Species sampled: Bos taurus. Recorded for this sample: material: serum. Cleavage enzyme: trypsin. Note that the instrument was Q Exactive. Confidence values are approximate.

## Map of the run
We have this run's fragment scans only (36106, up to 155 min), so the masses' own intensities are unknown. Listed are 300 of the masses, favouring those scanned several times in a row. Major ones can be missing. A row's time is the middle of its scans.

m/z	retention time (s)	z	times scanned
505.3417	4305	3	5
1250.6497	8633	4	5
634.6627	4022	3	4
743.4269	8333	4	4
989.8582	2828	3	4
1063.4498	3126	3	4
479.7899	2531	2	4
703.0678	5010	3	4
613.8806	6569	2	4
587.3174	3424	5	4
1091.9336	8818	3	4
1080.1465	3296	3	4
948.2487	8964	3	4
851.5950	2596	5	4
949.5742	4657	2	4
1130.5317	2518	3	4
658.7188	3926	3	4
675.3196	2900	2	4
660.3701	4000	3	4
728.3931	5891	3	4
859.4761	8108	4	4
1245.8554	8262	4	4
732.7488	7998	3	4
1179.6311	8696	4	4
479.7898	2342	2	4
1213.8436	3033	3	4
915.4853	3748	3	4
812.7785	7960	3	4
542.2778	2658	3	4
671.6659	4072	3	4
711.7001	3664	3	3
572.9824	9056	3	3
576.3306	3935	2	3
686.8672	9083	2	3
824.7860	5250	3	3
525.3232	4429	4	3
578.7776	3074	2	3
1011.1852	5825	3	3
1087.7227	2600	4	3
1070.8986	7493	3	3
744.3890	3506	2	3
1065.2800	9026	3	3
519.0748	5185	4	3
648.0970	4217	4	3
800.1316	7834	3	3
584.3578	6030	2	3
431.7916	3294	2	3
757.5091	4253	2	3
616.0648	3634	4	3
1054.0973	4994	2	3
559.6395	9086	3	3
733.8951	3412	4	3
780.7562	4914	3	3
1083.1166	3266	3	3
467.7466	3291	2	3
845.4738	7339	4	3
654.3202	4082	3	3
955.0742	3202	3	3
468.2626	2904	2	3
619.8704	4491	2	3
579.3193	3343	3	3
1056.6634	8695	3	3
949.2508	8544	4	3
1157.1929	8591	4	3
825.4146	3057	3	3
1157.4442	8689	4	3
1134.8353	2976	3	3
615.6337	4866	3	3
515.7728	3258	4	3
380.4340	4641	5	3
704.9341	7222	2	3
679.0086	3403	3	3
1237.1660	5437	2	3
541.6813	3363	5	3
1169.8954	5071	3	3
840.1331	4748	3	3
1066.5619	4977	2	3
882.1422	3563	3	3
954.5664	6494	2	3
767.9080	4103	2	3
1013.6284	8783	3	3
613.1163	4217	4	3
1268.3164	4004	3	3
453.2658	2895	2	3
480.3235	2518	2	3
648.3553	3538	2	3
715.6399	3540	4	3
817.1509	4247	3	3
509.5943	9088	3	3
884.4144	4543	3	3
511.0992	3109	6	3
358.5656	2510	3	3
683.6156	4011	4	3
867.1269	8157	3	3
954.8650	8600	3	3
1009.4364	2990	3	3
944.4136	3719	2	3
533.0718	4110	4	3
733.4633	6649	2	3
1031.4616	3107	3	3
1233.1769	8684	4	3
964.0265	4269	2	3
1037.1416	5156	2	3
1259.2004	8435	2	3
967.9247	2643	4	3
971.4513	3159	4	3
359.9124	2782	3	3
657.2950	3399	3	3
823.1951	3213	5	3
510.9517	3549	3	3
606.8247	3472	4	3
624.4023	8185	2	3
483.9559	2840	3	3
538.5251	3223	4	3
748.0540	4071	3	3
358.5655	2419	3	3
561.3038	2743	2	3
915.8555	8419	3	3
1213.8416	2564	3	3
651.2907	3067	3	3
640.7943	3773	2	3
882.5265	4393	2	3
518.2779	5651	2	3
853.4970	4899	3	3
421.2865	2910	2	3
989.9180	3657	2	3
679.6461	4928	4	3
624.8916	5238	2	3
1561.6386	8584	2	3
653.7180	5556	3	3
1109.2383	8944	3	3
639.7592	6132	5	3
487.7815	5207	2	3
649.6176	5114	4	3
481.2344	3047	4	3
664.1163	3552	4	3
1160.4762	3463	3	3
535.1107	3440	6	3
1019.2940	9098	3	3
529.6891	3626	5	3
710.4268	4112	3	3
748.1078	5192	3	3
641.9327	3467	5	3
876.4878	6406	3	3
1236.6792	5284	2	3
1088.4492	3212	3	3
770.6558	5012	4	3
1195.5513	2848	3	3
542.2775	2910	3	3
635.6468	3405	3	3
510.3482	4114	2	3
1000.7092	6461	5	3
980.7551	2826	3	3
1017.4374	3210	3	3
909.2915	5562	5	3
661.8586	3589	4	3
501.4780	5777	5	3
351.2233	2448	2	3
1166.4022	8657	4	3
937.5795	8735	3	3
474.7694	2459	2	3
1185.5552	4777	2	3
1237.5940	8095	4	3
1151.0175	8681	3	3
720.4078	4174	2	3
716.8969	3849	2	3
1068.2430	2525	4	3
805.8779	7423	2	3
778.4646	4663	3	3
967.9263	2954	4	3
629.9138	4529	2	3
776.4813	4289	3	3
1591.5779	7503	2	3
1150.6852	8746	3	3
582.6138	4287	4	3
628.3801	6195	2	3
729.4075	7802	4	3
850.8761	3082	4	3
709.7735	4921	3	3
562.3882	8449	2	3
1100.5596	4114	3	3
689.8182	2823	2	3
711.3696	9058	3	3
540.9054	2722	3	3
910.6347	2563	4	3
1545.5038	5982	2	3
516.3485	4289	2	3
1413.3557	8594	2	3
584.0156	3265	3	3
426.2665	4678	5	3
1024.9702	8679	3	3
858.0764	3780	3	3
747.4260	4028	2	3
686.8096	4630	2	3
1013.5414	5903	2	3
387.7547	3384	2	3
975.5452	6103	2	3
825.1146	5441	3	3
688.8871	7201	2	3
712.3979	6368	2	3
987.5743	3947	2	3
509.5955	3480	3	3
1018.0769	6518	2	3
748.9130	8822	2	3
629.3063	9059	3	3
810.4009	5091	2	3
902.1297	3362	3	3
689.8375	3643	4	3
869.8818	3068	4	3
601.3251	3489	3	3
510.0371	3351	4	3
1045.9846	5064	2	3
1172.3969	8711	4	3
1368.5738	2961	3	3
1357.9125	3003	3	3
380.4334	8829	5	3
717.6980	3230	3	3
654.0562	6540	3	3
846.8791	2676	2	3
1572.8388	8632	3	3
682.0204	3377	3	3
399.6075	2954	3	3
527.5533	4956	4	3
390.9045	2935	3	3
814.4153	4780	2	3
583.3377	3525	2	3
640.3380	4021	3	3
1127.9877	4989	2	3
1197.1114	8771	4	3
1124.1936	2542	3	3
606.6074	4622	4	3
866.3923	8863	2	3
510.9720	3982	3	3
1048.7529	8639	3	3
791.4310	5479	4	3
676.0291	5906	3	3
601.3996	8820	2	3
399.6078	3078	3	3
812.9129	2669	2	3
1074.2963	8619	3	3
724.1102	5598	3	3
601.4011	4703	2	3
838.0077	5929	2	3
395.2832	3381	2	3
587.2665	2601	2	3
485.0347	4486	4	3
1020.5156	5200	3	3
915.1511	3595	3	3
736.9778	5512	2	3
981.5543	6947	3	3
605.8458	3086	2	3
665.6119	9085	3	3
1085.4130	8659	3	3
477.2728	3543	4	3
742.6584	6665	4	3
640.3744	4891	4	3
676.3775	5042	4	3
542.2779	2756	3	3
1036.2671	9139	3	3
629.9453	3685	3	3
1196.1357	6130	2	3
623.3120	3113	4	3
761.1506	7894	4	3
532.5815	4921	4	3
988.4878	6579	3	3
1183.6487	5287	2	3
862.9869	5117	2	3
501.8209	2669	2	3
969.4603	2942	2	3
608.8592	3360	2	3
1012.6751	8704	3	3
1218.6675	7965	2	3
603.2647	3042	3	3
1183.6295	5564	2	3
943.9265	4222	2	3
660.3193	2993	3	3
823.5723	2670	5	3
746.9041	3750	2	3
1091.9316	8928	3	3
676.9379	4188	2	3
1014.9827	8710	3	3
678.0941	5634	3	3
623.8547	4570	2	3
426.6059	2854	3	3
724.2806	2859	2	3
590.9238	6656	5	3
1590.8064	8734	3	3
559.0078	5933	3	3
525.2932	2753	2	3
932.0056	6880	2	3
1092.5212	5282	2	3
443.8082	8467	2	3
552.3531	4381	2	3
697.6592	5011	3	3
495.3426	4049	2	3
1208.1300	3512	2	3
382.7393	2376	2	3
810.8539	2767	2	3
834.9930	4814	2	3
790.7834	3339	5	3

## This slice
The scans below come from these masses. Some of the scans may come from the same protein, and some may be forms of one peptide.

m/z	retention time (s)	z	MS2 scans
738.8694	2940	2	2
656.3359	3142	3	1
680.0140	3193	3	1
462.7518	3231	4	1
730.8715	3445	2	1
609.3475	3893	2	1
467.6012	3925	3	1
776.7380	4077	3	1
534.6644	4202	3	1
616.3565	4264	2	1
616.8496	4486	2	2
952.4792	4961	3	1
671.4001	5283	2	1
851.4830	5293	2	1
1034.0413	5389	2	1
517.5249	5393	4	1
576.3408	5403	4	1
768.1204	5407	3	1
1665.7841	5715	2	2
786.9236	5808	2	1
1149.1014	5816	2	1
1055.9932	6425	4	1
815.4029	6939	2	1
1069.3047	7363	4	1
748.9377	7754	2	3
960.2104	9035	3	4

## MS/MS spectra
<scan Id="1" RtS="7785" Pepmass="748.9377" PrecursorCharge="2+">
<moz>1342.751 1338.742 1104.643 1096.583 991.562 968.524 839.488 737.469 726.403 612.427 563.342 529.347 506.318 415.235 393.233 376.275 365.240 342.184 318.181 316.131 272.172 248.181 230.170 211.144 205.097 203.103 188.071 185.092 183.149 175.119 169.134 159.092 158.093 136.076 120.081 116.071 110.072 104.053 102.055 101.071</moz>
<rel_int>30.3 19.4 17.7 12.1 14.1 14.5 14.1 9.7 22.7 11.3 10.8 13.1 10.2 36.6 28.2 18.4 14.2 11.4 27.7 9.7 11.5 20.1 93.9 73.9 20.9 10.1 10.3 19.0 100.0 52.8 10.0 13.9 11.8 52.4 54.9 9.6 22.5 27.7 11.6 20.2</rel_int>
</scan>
Putative peptide: [TMT6plex]-YLGYLEQLLR
Probability correct: 99%
Next best: none close
What each peak is: immonium Q 101.07, immonium E 102.06, immonium Y 136.08, y1-NH3+ 158.09, y1+ 175.12, whole tag 230.17, a1+ 365.24, b1+ 393.23, b2+ 506.32, y4+ 529.35, b3+ 563.34, b4+ 726.40, b5+ 839.49, b6+ 968.52, y8+ 991.56, b7+ 1096.58, y9+ 1104.64

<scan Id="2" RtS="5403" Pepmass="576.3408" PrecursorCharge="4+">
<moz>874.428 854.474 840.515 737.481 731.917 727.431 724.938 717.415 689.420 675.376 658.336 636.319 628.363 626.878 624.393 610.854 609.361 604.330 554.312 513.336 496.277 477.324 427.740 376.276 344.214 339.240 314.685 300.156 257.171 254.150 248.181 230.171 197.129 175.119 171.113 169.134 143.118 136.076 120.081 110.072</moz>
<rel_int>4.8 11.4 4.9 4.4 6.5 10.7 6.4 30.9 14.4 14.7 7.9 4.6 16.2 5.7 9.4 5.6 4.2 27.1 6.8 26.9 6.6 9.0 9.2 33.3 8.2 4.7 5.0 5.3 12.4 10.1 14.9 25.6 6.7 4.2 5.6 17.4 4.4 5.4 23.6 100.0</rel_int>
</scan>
Putative peptide: [TMT6plex]-GGPYLHPVGLELLVDHK[TMT6plex]
Probability correct: 99%
Next best: none close
What each peak is: immonium H 110.07, immonium Y 136.08, GL-CO internal 143.12, PV-CO internal 169.13, GL internal 171.11, PV internal 197.13, whole tag 230.17, PVG internal 254.15, y2++ 257.17, GLE internal 300.16, y3++ 314.69, b2+ 344.21, y1+ 376.28, b6++ 427.74, PVGLE internal 496.28, y2+ 513.34, b9++ 554.31, b4+ 604.33, PVGLEL internal 609.36, b10++ 610.85, y9++ 626.88, y3+ 628.36, b11++ 675.38, a5+ 689.42, b5+ 717.42, y11++ 724.94, y4+ 727.43, b12++ 731.92, y5+ 840.52, b6+ 854.47

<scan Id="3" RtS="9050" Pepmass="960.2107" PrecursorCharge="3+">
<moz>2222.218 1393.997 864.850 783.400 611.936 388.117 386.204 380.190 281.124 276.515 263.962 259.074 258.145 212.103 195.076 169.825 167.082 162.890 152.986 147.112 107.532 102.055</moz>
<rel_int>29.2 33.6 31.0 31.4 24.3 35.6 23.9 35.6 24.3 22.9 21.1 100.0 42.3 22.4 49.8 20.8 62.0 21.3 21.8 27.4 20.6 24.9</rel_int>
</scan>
Putative peptide: no peptide assigned

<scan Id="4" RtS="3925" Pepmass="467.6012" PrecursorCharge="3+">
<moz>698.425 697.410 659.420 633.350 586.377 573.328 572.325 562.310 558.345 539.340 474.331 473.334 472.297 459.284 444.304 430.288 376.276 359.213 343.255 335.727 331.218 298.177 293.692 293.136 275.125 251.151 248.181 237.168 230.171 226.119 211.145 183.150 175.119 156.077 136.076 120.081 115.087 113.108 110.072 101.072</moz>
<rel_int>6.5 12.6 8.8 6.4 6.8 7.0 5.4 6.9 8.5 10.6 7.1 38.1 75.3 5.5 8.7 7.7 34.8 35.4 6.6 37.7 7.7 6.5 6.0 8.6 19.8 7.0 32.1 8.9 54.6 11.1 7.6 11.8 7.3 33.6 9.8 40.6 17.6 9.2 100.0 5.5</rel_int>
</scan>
Putative peptide: [TMT6plex]-ELPQAAGVLHH
Probability correct: 99%
Next best: none close
What each peak is: immonium Q 101.07, immonium H 110.07, y1+ 156.08, whole tag 230.17, y2-H2O+ 275.13, y2+ 293.14, a1+ 331.22, b1+ 359.21, a2+ 444.30, b2+ 472.30, y5+ 562.31, y6+ 633.35, b4+ 697.41

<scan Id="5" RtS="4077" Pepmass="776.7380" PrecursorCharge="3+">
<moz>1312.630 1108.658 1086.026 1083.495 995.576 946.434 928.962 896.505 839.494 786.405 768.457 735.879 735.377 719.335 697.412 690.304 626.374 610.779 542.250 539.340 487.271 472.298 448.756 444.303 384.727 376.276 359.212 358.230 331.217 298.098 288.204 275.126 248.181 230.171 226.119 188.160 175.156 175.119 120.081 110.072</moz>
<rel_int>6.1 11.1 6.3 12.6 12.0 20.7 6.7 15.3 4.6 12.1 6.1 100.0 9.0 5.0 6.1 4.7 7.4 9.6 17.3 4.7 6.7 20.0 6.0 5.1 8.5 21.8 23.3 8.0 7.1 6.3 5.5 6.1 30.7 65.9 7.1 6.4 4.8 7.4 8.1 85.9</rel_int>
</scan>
Compared with scan 4, this peptide measures about 927.41 Da heavier. Recurring here: that scan's b1+, b2+ and b4+. Moved by the same mass: scan 4's y1+ to 1083.50 (y6+ here).
Putative peptide: [TMT6plex]-ELPQAAGVLHHC[Carbamidomethyl]C[Carbamidomethyl]SYK[TMT6plex]
Probability correct: 99%
Next best: none close
What each peak is: immonium H 110.07, PQ internal 226.12, whole tag 230.17, HH internal 275.13, HC[Carbamidomethyl] internal 298.10, a1+ 331.22, b1+ 359.21, y1+ 376.28, a2+ 444.30, b2+ 472.30, y2+ 539.34, y6++ 542.25, y7++ 610.78, y3+ 626.37, b4+ 697.41, y4+ 786.41, b7+ 896.51, y14++ 928.96, y5+ 946.43, b8+ 995.58, y6+ 1083.50, b9+ 1108.66

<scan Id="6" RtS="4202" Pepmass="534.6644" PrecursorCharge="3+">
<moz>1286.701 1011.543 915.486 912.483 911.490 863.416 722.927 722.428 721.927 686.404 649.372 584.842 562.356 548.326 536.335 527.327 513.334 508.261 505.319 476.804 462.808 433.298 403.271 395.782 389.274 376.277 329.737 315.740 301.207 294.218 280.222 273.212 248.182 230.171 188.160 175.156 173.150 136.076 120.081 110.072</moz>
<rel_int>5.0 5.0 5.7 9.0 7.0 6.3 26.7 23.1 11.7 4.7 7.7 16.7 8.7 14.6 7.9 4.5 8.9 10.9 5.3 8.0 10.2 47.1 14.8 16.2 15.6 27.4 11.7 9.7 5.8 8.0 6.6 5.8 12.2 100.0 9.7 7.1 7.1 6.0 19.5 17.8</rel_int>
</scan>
Putative peptide: [TMT6plex]-K[TMT6plex]AFFTN[Deamidated]GK[TMT6plex] picked at isotope +1
Probability correct: 90%
Next best: none close
What each peak is: immonium F 120.08, whole tag 230.17, b1++ 294.22, b2++ 329.74, y1+ 376.28, b3++ 403.27, y2+ 433.30, b4++ 476.80, b5++ 527.33, y3+ 548.33, b6++ 584.84, y4+ 649.37

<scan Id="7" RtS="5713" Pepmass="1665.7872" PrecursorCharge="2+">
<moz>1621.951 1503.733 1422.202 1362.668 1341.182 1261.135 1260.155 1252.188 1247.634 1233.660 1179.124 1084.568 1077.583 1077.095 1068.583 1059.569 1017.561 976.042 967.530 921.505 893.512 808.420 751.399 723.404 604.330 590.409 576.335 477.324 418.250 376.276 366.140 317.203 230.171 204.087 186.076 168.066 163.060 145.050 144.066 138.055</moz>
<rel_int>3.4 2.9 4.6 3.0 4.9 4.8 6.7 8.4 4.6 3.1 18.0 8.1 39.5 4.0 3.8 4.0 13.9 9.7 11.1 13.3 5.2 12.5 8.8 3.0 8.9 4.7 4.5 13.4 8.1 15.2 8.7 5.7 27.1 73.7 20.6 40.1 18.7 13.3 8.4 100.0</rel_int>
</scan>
Putative peptide: [TMT6plex]-STWFGIYYN[Glycan:HexNAc2Hex6]ITK[TMT6plex] picked at isotope +1
Probability correct: 90%
Next best: none close
What each peak is: HexNAc fragment 138.06, HexNAc fragment 144.07, HexNAc-2H2O 168.07, HexNAc-H2O 186.08, HexNAc 204.09, whole tag 230.17, b1+ 317.20, HexHexNAc 366.14, y1+ 376.28, b2+ 418.25, y2+ 477.32, a3+ 576.34, y3+ 590.41, b3+ 604.33, a4+ 723.40, b4+ 751.40, b5+ 808.42, a6+ 893.51, b6+ 921.51, Y0++ 976.04, Y1++ 1077.58, b7+ 1084.57, Y2++ 1179.12, b8+ 1247.63, Y3++ 1260.16, Y4++ 1341.18, Y5++ 1422.20

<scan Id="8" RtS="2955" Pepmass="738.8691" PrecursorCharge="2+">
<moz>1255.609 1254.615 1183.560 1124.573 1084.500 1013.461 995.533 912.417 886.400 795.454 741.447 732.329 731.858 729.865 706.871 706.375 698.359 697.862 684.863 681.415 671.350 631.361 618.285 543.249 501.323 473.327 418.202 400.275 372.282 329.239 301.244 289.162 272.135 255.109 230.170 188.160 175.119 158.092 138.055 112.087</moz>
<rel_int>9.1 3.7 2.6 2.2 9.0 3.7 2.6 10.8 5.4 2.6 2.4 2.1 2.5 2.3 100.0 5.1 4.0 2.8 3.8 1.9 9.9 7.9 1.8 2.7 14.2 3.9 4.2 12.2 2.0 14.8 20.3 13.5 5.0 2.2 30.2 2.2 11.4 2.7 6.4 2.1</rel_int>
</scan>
Putative peptide: [TMT6plex]-VATPM[Oxidation]NAEENR
Probability correct: 99%
Next best: none close
What each peak is: immonium R-NH3 112.09, y1-NH3+ 158.09, y1+ 175.12, whole tag 230.17, y2-NH3+ 272.14, y2+ 289.16, a1+ 301.24, b1+ 329.24, a2+ 372.28, b2+ 400.28, y3+ 418.20, a3+ 473.33, b3+ 501.32, y5+ 618.29, b5-CH4SO+ 681.42, precursor-CH4SO++ 706.87, precursor-H2O++ 729.87, y6+ 732.33, b6-CH4SO+ 795.45, y8-CH4SO+ 912.42, b8-CH4SO+ 995.53, y9-CH4SO+ 1013.46, y10-CH4SO+ 1084.50, b9-CH4SO+ 1124.57

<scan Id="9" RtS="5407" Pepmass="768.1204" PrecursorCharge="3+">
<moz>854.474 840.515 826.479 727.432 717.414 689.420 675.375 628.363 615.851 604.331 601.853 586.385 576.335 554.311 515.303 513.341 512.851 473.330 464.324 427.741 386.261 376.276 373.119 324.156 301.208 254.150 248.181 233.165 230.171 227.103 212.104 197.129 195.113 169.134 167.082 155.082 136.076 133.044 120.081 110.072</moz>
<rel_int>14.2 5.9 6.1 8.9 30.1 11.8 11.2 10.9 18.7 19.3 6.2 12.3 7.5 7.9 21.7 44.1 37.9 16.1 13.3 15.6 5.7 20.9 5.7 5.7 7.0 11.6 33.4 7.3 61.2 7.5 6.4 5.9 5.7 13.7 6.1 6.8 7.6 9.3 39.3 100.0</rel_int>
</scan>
The same neutral mass as scan 2, at another charge and at about the same time. Shared peaks include that scan's b6++, b9++, b11++, y1+, y2+, y3+, y4+ and y5+.
Putative peptide: [TMT6plex]-GGPYLHPVGLELLVDHK[TMT6plex]
Probability correct: 99%
Next best: none close
What each peak is: immonium H 110.07, immonium Y 136.08, GP internal 155.08, PV-CO internal 169.13, PV internal 197.13, whole tag 230.17, PVG internal 254.15, y1+ 376.28, b6++ 427.74, y2+ 513.34, b9++ 554.31, a4+ 576.34, b10-H2O++ 601.85, b4+ 604.33, y3+ 628.36, b11++ 675.38, a5+ 689.42, b5+ 717.41, y4+ 727.43, a6+ 826.48, y5+ 840.52, b6+ 854.47

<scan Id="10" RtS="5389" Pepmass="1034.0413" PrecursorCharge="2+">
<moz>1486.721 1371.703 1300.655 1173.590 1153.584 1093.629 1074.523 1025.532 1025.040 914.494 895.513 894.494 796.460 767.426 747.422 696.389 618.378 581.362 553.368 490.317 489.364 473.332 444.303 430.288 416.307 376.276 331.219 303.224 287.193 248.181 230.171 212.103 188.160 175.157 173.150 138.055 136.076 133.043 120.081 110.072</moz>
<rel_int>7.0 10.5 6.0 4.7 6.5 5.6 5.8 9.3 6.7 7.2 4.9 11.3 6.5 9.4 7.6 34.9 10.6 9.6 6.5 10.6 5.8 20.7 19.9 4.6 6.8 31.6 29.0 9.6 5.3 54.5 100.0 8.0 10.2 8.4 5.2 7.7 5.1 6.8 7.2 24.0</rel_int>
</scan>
Putative peptide: [TMT6plex]-TLHDAFC[Carbamidomethyl]VFEQNK[TMT6plex]
Probability correct: 99%
Next best: none close
What each peak is: immonium H 110.07, immonium F 120.08, immonium C(cam) 133.04, whole tag 230.17, a1+ 303.22, b1+ 331.22, y1+ 376.28, a2+ 416.31, b2+ 444.30, y2+ 490.32, a3+ 553.37, b3+ 581.36, y3+ 618.38, b4+ 696.39, y4+ 747.42, b5+ 767.43, y5+ 894.49, b6+ 914.49, precursor-H2O++ 1025.04, precursor-NH3++ 1025.53, b7+ 1074.52, y7+ 1153.58, b8+ 1173.59, y8+ 1300.66, y9+ 1371.70, y10+ 1486.72

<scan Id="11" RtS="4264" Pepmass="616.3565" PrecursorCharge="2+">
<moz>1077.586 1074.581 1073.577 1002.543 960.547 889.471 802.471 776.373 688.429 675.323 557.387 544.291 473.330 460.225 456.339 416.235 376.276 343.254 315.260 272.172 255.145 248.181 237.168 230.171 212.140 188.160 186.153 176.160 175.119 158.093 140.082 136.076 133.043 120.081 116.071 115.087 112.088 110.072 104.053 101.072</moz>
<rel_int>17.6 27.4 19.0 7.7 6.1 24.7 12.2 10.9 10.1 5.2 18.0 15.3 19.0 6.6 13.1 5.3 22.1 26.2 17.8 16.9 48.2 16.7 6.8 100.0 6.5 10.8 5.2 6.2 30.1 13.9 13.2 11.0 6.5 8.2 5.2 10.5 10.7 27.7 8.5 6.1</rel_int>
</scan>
Putative peptide: [TMT6plex]-LLTMNSAPR
Probability correct: 99%
Next best: none close
What each peak is: immonium M 104.05, immonium R-NH3 112.09, y1-NH3+ 158.09, y1+ 175.12, whole tag 230.17, y2-NH3+ 255.15, y2+ 272.17, a1+ 315.26, b1+ 343.25, b2+ 456.34, LTMN internal 460.23, b3+ 557.39, y6+ 675.32, b4+ 688.43, y7+ 776.37, b5+ 802.47, b7+ 960.55

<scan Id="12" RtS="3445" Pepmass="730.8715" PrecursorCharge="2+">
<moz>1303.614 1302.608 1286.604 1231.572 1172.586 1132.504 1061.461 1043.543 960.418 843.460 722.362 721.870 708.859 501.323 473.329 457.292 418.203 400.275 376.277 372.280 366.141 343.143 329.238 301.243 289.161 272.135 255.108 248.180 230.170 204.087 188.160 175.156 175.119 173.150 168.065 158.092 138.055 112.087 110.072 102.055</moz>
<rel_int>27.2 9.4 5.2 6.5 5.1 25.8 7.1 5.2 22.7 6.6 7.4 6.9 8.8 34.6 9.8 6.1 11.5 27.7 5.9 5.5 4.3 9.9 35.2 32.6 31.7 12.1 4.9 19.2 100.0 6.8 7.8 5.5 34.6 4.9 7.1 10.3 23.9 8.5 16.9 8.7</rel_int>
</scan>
Compared with scan 8, this peptide measures about 16.00 Da lighter. Shared peaks include that scan's b1+, b2+, b3+, y1+, y2+ and y3+.
Putative peptide: [TMT6plex]-VATPMNAEENR
Probability correct: 99%
Next best: none close
What each peak is: immonium E 102.06, immonium R-NH3 112.09, y1-NH3+ 158.09, y1+ 175.12, whole tag 230.17, y2-NH3+ 272.14, y2+ 289.16, a1+ 301.24, b1+ 329.24, PMN internal 343.14, a2+ 372.28, b2+ 400.28, y3+ 418.20, a3+ 473.33, b3+ 501.32, precursor-H2O++ 721.87, precursor-NH3++ 722.36, b6+ 843.46, y8+ 960.42, b8+ 1043.54, y9+ 1061.46, y10+ 1132.50, b9+ 1172.59

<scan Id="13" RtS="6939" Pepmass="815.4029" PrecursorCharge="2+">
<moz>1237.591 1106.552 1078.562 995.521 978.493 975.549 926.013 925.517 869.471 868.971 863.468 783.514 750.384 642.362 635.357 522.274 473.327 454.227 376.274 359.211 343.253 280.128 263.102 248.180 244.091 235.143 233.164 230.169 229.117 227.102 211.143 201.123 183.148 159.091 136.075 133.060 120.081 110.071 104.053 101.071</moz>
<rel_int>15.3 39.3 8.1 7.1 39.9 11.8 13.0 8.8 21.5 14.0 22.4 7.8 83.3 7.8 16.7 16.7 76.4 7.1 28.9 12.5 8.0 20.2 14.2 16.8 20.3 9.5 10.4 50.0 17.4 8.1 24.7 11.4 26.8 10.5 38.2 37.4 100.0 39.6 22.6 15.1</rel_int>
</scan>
Putative peptide: [TMT6plex]-EYLDIDQMIFN
Probability correct: 99%
Next best: none close
What each peak is: immonium Q 101.07, immonium M 104.05, immonium F 120.08, y1+ 133.06, immonium Y 136.08, LD-CO internal 201.12, LD internal 229.12, whole tag 230.17, DQ internal 244.09, y2-NH3+ 263.10, y2+ 280.13, b1+ 359.21, b2+ 522.27, b3+ 635.36, b4+ 750.38, b5+ 863.47, b6+ 978.49, a7+ 1078.56, b7+ 1106.55, b8+ 1237.59

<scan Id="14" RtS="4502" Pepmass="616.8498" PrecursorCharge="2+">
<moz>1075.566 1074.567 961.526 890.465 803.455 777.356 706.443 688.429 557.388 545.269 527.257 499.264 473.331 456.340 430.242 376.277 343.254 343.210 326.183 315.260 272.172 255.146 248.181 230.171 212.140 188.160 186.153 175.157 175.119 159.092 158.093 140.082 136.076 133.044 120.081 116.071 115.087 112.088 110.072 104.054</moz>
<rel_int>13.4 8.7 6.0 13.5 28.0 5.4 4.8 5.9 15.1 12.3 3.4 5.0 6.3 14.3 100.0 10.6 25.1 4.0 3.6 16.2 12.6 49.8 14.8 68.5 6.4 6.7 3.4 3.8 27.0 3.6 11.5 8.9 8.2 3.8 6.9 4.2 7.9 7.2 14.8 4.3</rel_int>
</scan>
Against scan 11, the neutral mass is about 0.99 Da heavier. Recurring here: that scan's b1+, b2+, b3+, b4+, y1+ and y2+. Moved by the same mass: that scan's b5+ to 803.46, b7+ to 961.53, y7+ to 777.36.
Putative peptide: [TMT6plex]-LLTMN[Deamidated]SAPR
Probability correct: 99%
Next best: none close
What each peak is: immonium M 104.05, immonium R-NH3 112.09, y1-NH3+ 158.09, y1+ 175.12, whole tag 230.17, y2-NH3+ 255.15, y2+ 272.17, a1+ 315.26, y3-NH3+ 326.18, y3+ 343.21, b1+ 343.25, y4+ 430.24, b2+ 456.34, y5-H2O+ 527.26, y5+ 545.27, b3+ 557.39, b4+ 688.43, y7+ 777.36, b5+ 803.46, b7+ 961.53

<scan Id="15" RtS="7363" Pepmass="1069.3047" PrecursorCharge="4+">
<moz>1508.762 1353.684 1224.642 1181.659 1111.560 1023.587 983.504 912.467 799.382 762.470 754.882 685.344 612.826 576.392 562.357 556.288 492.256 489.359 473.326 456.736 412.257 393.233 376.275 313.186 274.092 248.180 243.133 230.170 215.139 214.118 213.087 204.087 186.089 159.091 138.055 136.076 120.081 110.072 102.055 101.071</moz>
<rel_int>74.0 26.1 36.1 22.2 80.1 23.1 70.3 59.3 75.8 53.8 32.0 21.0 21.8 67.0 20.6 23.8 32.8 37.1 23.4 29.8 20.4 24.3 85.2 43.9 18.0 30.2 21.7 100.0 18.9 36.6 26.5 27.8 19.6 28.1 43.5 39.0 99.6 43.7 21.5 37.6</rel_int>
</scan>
Putative peptide: [TMT6plex]-YYENLAQLEEQFEAGQVNVVVIPDDGTGGFWSLK[TMT6plex]
Probability correct: 90%
Next best: none close
What each peak is: immonium Q 101.07, immonium E 102.06, immonium F 120.08, immonium Y 136.08, immonium W 159.09, GQ internal 186.09, PD internal 213.09, VN internal 214.12, LE-CO internal 215.14, whole tag 230.17, LE internal 243.13, LAQ internal 313.19, y1+ 376.28, b1+ 393.23, VNVV internal 412.26, y2+ 489.36, y3+ 576.39, b3+ 685.34, y12++ 754.88, y4+ 762.47, b4+ 799.38, b5+ 912.47, b6+ 983.50, y7+ 1023.59, b7+ 1111.56, y9+ 1181.66, b8+ 1224.64, b9+ 1353.68, y12+ 1508.76

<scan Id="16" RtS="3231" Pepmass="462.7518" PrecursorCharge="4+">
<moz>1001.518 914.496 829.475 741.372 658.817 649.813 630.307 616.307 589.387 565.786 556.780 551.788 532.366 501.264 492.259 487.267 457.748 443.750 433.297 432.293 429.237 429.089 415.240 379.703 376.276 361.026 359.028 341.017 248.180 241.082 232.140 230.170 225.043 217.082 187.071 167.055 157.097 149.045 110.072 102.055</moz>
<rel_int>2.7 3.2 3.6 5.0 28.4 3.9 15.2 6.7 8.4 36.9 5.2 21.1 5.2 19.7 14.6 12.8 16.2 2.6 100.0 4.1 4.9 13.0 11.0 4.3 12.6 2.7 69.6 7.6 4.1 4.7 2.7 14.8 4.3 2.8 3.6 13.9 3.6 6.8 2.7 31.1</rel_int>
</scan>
Putative peptide: [TMT6plex]-REEGGVGSEEGVGK[TMT6plex]
Probability correct: 99%
Next best: none close
What each peak is: immonium E 102.06, GV internal 157.10, EG internal 187.07, SE internal 217.08, whole tag 230.17, y1+ 376.28, b5++ 379.70, b6++ 429.24, y2+ 433.30, b7++ 457.75, b8-H2O++ 492.26, b8++ 501.26, y3+ 532.37, b9-H2O++ 556.78, b9++ 565.79, y4+ 589.39, b10++ 630.31, b11-H2O++ 649.81, b11++ 658.82, b5-NH3+ 741.37, b7+ 914.50, b8+ 1001.52

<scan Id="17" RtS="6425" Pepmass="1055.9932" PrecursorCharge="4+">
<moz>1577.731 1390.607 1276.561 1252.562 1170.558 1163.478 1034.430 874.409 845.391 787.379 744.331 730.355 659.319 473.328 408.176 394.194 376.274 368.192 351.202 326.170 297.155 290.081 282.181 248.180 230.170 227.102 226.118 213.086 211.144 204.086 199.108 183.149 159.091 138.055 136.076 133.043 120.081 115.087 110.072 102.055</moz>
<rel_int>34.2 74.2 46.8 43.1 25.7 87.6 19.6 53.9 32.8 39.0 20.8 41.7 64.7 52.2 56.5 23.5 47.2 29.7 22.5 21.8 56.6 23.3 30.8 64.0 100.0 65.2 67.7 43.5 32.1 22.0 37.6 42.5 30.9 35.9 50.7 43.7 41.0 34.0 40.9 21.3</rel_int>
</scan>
Putative peptide: [TMT6plex]-EGQDAGSC[Carbamidomethyl]EINPLAC[Carbamidomethyl]LPQAATC[Carbamidomethyl]APDLPVFSHGGYPEY
Probability correct: 90%
Next best: none close
What each peak is: immonium E 102.06, immonium H 110.07, immonium F 120.08, immonium C(cam) 133.04, immonium Y 136.08, PL-CO internal 183.15, PE-CO internal 199.11, PL internal 211.14, PD internal 213.09, PQ internal 226.12, PE internal 227.10, whole tag 230.17, PLA internal 282.18, C[Carbamidomethyl]E internal 290.08, PQA internal 297.16, PDL internal 326.17, PQAA internal 368.19, y3+ 408.18, b4+ 659.32, b5+ 730.36, b6+ 787.38, b7+ 874.41, b8+ 1034.43, b9+ 1163.48, y11+ 1252.56, b10+ 1276.56, b11+ 1390.61, y14+ 1577.73

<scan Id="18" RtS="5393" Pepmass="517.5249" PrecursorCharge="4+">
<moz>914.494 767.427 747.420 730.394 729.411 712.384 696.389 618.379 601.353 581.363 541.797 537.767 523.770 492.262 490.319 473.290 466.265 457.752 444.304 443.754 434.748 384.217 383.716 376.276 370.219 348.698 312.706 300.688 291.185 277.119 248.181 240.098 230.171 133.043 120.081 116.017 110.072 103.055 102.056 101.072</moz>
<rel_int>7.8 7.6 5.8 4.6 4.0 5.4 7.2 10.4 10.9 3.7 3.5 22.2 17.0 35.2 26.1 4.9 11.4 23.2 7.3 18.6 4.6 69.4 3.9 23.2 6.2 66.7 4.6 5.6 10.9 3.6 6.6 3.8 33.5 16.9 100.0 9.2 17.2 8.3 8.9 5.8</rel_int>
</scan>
Same neutral mass as scan 10, in a different charge state and at about the same time. Recurring here: scan 10's b3+, b4+, b5+, b6+, y1+, y2+, y3+ and y4+.
Putative peptide: [TMT6plex]-TLHDAFC[Carbamidomethyl]VFEQNK[TMT6plex]
Probability correct: 99%
Next best: none close
What each peak is: immonium Q 101.07, immonium E 102.06, immonium H 110.07, immonium F 120.08, immonium C(cam) 133.04, whole tag 230.17, FE internal 277.12, b3++ 291.19, b4++ 348.70, y1+ 376.28, b5++ 384.22, b2+ 444.30, b6++ 457.75, y2-NH3+ 473.29, y2+ 490.32, b7++ 537.77, b3+ 581.36, y3-NH3+ 601.35, y3+ 618.38, b4+ 696.39, y4-H2O+ 729.41, y4-NH3+ 730.39, y4+ 747.42, b5+ 767.43, b6+ 914.49

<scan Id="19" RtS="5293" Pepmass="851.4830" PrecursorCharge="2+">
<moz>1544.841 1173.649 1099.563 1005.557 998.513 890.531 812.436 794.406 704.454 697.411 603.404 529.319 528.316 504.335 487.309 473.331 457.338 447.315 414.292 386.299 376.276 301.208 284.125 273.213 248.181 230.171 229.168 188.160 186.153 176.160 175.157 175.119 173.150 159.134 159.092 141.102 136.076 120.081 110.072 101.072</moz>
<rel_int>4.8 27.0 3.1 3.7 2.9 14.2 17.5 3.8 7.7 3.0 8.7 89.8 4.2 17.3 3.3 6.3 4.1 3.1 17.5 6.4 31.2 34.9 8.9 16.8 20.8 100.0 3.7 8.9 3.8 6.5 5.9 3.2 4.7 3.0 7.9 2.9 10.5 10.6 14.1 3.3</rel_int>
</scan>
Putative peptide: [TMT6plex]-ALDPADWTVQK[TMT6plex]
Probability correct: 99%
Next best: none close
What each peak is: immonium Q 101.07, immonium W 159.09, whole tag 230.17, a1+ 273.21, DPA internal 284.13, b1+ 301.21, y1+ 376.28, a2+ 386.30, b2+ 414.29, y2-NH3+ 487.31, y2+ 504.34, b3+ 529.32, y3+ 603.40, b5+ 697.41, y4+ 704.45, b6+ 812.44, y5+ 890.53, b7+ 998.51, y6+ 1005.56, b8+ 1099.56, y8+ 1173.65

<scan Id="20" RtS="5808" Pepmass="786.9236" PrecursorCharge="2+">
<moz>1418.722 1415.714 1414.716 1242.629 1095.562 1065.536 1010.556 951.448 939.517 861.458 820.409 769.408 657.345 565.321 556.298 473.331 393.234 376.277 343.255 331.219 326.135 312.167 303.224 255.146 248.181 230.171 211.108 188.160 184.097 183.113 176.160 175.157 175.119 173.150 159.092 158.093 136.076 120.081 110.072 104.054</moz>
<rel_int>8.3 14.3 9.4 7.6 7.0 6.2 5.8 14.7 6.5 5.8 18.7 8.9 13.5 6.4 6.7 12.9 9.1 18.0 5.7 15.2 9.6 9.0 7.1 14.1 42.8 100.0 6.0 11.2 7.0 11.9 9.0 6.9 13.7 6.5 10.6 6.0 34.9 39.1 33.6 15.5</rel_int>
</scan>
Putative peptide: [TMT6plex]-TFSFGLGAFSGPR
Probability correct: 99%
Next best: none close
What each peak is: immonium F 120.08, y1-NH3+ 158.09, y1+ 175.12, whole tag 230.17, y2-NH3+ 255.15, a1+ 303.22, y3-NH3+ 312.17, b1+ 331.22, b3+ 565.32, b5+ 769.41, y9+ 861.46, b7+ 939.52, b8+ 1010.56, y11+ 1095.56, y12+ 1242.63

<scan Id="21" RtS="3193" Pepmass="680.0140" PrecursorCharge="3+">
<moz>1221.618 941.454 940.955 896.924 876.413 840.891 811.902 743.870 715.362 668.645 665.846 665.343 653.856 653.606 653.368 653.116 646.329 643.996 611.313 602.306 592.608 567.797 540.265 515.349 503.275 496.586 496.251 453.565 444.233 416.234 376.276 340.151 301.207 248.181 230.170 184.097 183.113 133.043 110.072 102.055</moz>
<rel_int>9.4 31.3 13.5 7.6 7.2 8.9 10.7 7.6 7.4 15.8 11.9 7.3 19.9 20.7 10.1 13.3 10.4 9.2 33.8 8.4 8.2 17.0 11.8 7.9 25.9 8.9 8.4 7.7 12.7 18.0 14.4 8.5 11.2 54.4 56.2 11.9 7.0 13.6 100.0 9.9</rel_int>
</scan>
Putative peptide: [TMT6plex]-ADTETENC[Carbamidomethyl]ENIRK[TMT6plex]
Probability correct: 80%
Next best: none close
What each peak is: immonium E 102.06, immonium C(cam) 133.04, whole tag 230.17, b1+ 301.21, y1+ 376.28, b2+ 416.23, y2-NH3+ 515.35, b4+ 646.33, y11++ 811.90, b6+ 876.41

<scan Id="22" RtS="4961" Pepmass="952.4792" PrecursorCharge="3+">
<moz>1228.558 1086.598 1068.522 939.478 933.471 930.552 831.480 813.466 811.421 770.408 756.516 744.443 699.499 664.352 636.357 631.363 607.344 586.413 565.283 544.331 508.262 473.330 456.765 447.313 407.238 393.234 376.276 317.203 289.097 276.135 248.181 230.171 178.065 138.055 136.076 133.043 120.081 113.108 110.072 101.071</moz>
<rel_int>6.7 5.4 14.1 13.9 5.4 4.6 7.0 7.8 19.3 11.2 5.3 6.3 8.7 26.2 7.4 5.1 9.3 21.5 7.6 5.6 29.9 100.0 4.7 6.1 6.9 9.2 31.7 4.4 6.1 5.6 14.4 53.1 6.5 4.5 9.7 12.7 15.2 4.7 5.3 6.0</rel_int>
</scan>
Putative peptide: [TMT6plex]-SQVSLSLSSVTTDDTATYYC[Carbamidomethyl]AK[TMT6plex]
Probability correct: 35%
Next best: [TMT6plex]-SQVSLSLSSVTSEDTATYYC[Carbamidomethyl]AK[TMT6plex], probability 35%; [TMT6plex]-SQVSLSVSSVTTEDTATYYC[Carbamidomethyl]AK[TMT6plex], probability 20%
What each peak is (first sequence): immonium Q 101.07, immonium C(cam) 133.04, immonium Y 136.08, whole tag 230.17, b1+ 317.20, y1+ 376.28, y2+ 447.31, b3+ 544.33, y3+ 607.34, b4+ 631.36, b5+ 744.44, y4+ 770.41, b6-H2O+ 813.47, b6+ 831.48, y5+ 933.47

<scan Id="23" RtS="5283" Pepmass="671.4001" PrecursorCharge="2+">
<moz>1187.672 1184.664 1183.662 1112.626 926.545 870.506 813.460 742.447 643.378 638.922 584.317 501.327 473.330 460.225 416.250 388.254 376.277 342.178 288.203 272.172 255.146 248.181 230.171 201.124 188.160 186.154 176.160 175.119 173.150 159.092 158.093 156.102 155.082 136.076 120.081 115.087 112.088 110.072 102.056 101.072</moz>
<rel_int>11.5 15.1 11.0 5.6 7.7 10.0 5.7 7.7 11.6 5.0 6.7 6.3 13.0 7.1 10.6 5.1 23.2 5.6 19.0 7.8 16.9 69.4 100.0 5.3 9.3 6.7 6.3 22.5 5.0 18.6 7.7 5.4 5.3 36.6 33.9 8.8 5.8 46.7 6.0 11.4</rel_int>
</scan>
Putative peptide: [TMT6plex]-WLNVQLSPR
Probability correct: 99%
Next best: none close
What each peak is: immonium Q 101.07, immonium R-NH3 112.09, y1-NH3+ 158.09, immonium W 159.09, y1+ 175.12, whole tag 230.17, y2-NH3+ 255.15, y2+ 272.17, y3-NH3+ 342.18, a1+ 388.25, b1+ 416.25, b3+ 643.38, b4+ 742.45, y7+ 813.46, b5+ 870.51, y8+ 926.55

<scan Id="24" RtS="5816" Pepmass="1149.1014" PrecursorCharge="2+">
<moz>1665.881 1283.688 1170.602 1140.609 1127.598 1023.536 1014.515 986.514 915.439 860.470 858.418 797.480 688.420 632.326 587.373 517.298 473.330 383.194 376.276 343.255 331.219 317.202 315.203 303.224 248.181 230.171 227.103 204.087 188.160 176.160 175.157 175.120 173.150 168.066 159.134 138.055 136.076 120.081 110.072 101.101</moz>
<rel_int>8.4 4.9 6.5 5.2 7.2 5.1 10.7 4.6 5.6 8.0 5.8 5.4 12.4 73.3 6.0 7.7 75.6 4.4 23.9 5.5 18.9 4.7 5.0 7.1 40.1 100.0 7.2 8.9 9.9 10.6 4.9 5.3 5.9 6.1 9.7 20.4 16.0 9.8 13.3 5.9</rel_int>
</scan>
Putative peptide: [TMT6plex]-TWDPEGVIFYGDTNPK[TMT6plex]
Probability correct: 99%
Next best: none close
What each peak is: immonium F 120.08, immonium Y 136.08, PE internal 227.10, whole tag 230.17, a1+ 303.22, b1+ 331.22, y1+ 376.28, PEGV internal 383.19, y2+ 473.33, b2+ 517.30, y3+ 587.37, b3+ 632.33, y4+ 688.42, b5+ 858.42, y6+ 860.47, b6+ 915.44, a7+ 986.51, b7+ 1014.52, y7+ 1023.54, b8+ 1127.60, y8+ 1170.60, y9+ 1283.69, y13+ 1665.88

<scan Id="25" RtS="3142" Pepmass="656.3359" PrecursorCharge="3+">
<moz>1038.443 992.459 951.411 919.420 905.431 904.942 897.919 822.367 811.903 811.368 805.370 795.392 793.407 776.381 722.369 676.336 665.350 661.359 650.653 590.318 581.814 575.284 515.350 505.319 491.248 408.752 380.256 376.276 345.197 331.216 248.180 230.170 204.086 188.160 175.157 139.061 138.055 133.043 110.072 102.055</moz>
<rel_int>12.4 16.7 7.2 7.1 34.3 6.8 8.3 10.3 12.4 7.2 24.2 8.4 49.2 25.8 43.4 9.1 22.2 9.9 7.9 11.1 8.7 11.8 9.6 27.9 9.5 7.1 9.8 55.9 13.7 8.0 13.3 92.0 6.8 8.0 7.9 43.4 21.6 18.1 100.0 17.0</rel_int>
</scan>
Putative peptide: [TMT6plex]-DTETENC[Carbamidomethyl]ENIRK[TMT6plex]
Probability correct: 99%
Next best: none close
What each peak is: immonium E 102.06, immonium C(cam) 133.04, whole tag 230.17, b1+ 345.20, y1+ 376.28, y4++ 380.26, y2-NH3+ 515.35, b3+ 575.28, y7++ 581.81, precursor-NH3+++ 650.65, b4+ 676.34, b5+ 805.37, y11++ 811.90, b6+ 919.42

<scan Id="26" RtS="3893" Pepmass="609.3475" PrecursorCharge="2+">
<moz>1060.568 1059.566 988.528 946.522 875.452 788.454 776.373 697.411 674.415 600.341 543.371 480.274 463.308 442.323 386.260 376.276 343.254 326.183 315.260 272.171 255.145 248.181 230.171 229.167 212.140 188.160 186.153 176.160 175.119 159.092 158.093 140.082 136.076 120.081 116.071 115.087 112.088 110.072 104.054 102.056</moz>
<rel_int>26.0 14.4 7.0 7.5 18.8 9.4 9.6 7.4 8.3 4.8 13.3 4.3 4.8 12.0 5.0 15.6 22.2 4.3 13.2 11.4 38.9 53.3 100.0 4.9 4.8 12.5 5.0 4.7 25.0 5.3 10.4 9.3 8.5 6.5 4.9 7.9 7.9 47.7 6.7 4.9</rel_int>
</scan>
Putative peptide: [TMT6plex]-LVTMNSAPR
Probability correct: 99%
Next best: none close
What each peak is: immonium M 104.05, immonium R-NH3 112.09, y1-NH3+ 158.09, y1+ 175.12, whole tag 230.17, y2-NH3+ 255.15, y2+ 272.17, a1+ 315.26, y3-NH3+ 326.18, b1+ 343.25, b2+ 442.32, b3+ 543.37, precursor-H2O++ 600.34, b4+ 674.42, y7+ 776.37, b5+ 788.45, b7+ 946.52

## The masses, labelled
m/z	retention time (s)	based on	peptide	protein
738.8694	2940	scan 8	[TMT6plex]-VATPM[Oxidation]NAEENR	MBL
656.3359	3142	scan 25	[TMT6plex]-DTETENC[Carbamidomethyl]ENIRK[TMT6plex]	MBL
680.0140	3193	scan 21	[TMT6plex]-ADTETENC[Carbamidomethyl]ENIRK[TMT6plex] (uncertain)	MBL, if the peptide is right
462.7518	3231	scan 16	[TMT6plex]-REEGGVGSEEGVGK[TMT6plex]	Primary amine oxidase, liver isozyme (Q29437)
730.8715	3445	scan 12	[TMT6plex]-VATPMNAEENR	MBL
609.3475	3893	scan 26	[TMT6plex]-LVTMNSAPR	a variant or close relative of Primary amine oxidase, liver isozyme (Q29437)
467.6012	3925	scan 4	[TMT6plex]-ELPQAAGVLHH	Primary amine oxidase, liver isozyme (Q29437) (or a close relative)
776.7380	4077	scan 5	[TMT6plex]-ELPQAAGVLHHC[Carbamidomethyl]C[Carbamidomethyl]SYK[TMT6plex]	Primary amine oxidase, liver isozyme (Q29437) (or a close relative)
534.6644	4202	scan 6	[TMT6plex]-K[TMT6plex]AFFTN[Deamidated]GK[TMT6plex] picked at isotope +1	MBL
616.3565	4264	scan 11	[TMT6plex]-LLTMNSAPR	Primary amine oxidase, liver isozyme (Q29437)
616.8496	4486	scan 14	[TMT6plex]-LLTMN[Deamidated]SAPR	Primary amine oxidase, liver isozyme (Q29437)
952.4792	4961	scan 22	[TMT6plex]-SQVSLSLSSVTTDDTATYYC[Carbamidomethyl]AK[TMT6plex] (only a guess)	-
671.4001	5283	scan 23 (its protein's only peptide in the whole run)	[TMT6plex]-WLNVQLSPR	CPN2 (rests on one peptide)
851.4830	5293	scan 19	[TMT6plex]-ALDPADWTVQK[TMT6plex]	Primary amine oxidase, liver isozyme (Q29437)
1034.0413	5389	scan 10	[TMT6plex]-TLHDAFC[Carbamidomethyl]VFEQNK[TMT6plex]	Primary amine oxidase, liver isozyme (Q29437) (or a close relative)
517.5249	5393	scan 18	[TMT6plex]-TLHDAFC[Carbamidomethyl]VFEQNK[TMT6plex]	Primary amine oxidase, liver isozyme (Q29437) (or a close relative)
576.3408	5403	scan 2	[TMT6plex]-GGPYLHPVGLELLVDHK[TMT6plex]	Primary amine oxidase, liver isozyme (Q29437)
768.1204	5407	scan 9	[TMT6plex]-GGPYLHPVGLELLVDHK[TMT6plex]	Primary amine oxidase, liver isozyme (Q29437)
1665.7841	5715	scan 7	[TMT6plex]-STWFGIYYN[Glycan:HexNAc2Hex6]ITK[TMT6plex] picked at isotope +1	Primary amine oxidase, liver isozyme (Q29437)
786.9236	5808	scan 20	[TMT6plex]-TFSFGLGAFSGPR	Primary amine oxidase, liver isozyme (Q29437) (or a close relative)
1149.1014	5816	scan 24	[TMT6plex]-TWDPEGVIFYGDTNPK[TMT6plex]	SHBG
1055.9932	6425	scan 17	[TMT6plex]-EGQDAGSC[Carbamidomethyl]EINPLAC[Carbamidomethyl]LPQAATC[Carbamidomethyl]APDLPVFSHGGYPEY	Primary amine oxidase, liver isozyme (Q29437)
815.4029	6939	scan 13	[TMT6plex]-EYLDIDQMIFN	Primary amine oxidase, liver isozyme (Q29437) (or a close relative)
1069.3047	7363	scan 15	[TMT6plex]-YYENLAQLEEQFEAGQVNVVVIPDDGTGGFWSLK[TMT6plex]	Primary amine oxidase, liver isozyme (Q29437)
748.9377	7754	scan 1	[TMT6plex]-YLGYLEQLLR	CSN1S1
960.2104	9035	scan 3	no label	-

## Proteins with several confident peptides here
- Scans 2, 4, 5, 7, 9, 10, 11, 13, 14, 15, 16, 17, 18, 19, 20 and 26: 13 peptides of Primary amine oxidase, liver isozyme (Q29437) or of its close relatives.
- Scans 6, 8, 12 and 25: 3 peptides of Mannose-binding protein C (MBL, O02659). These scans cover residues 21-32, 138-145 and 163-173 of its 249 residues. Scan 21 may belong here too.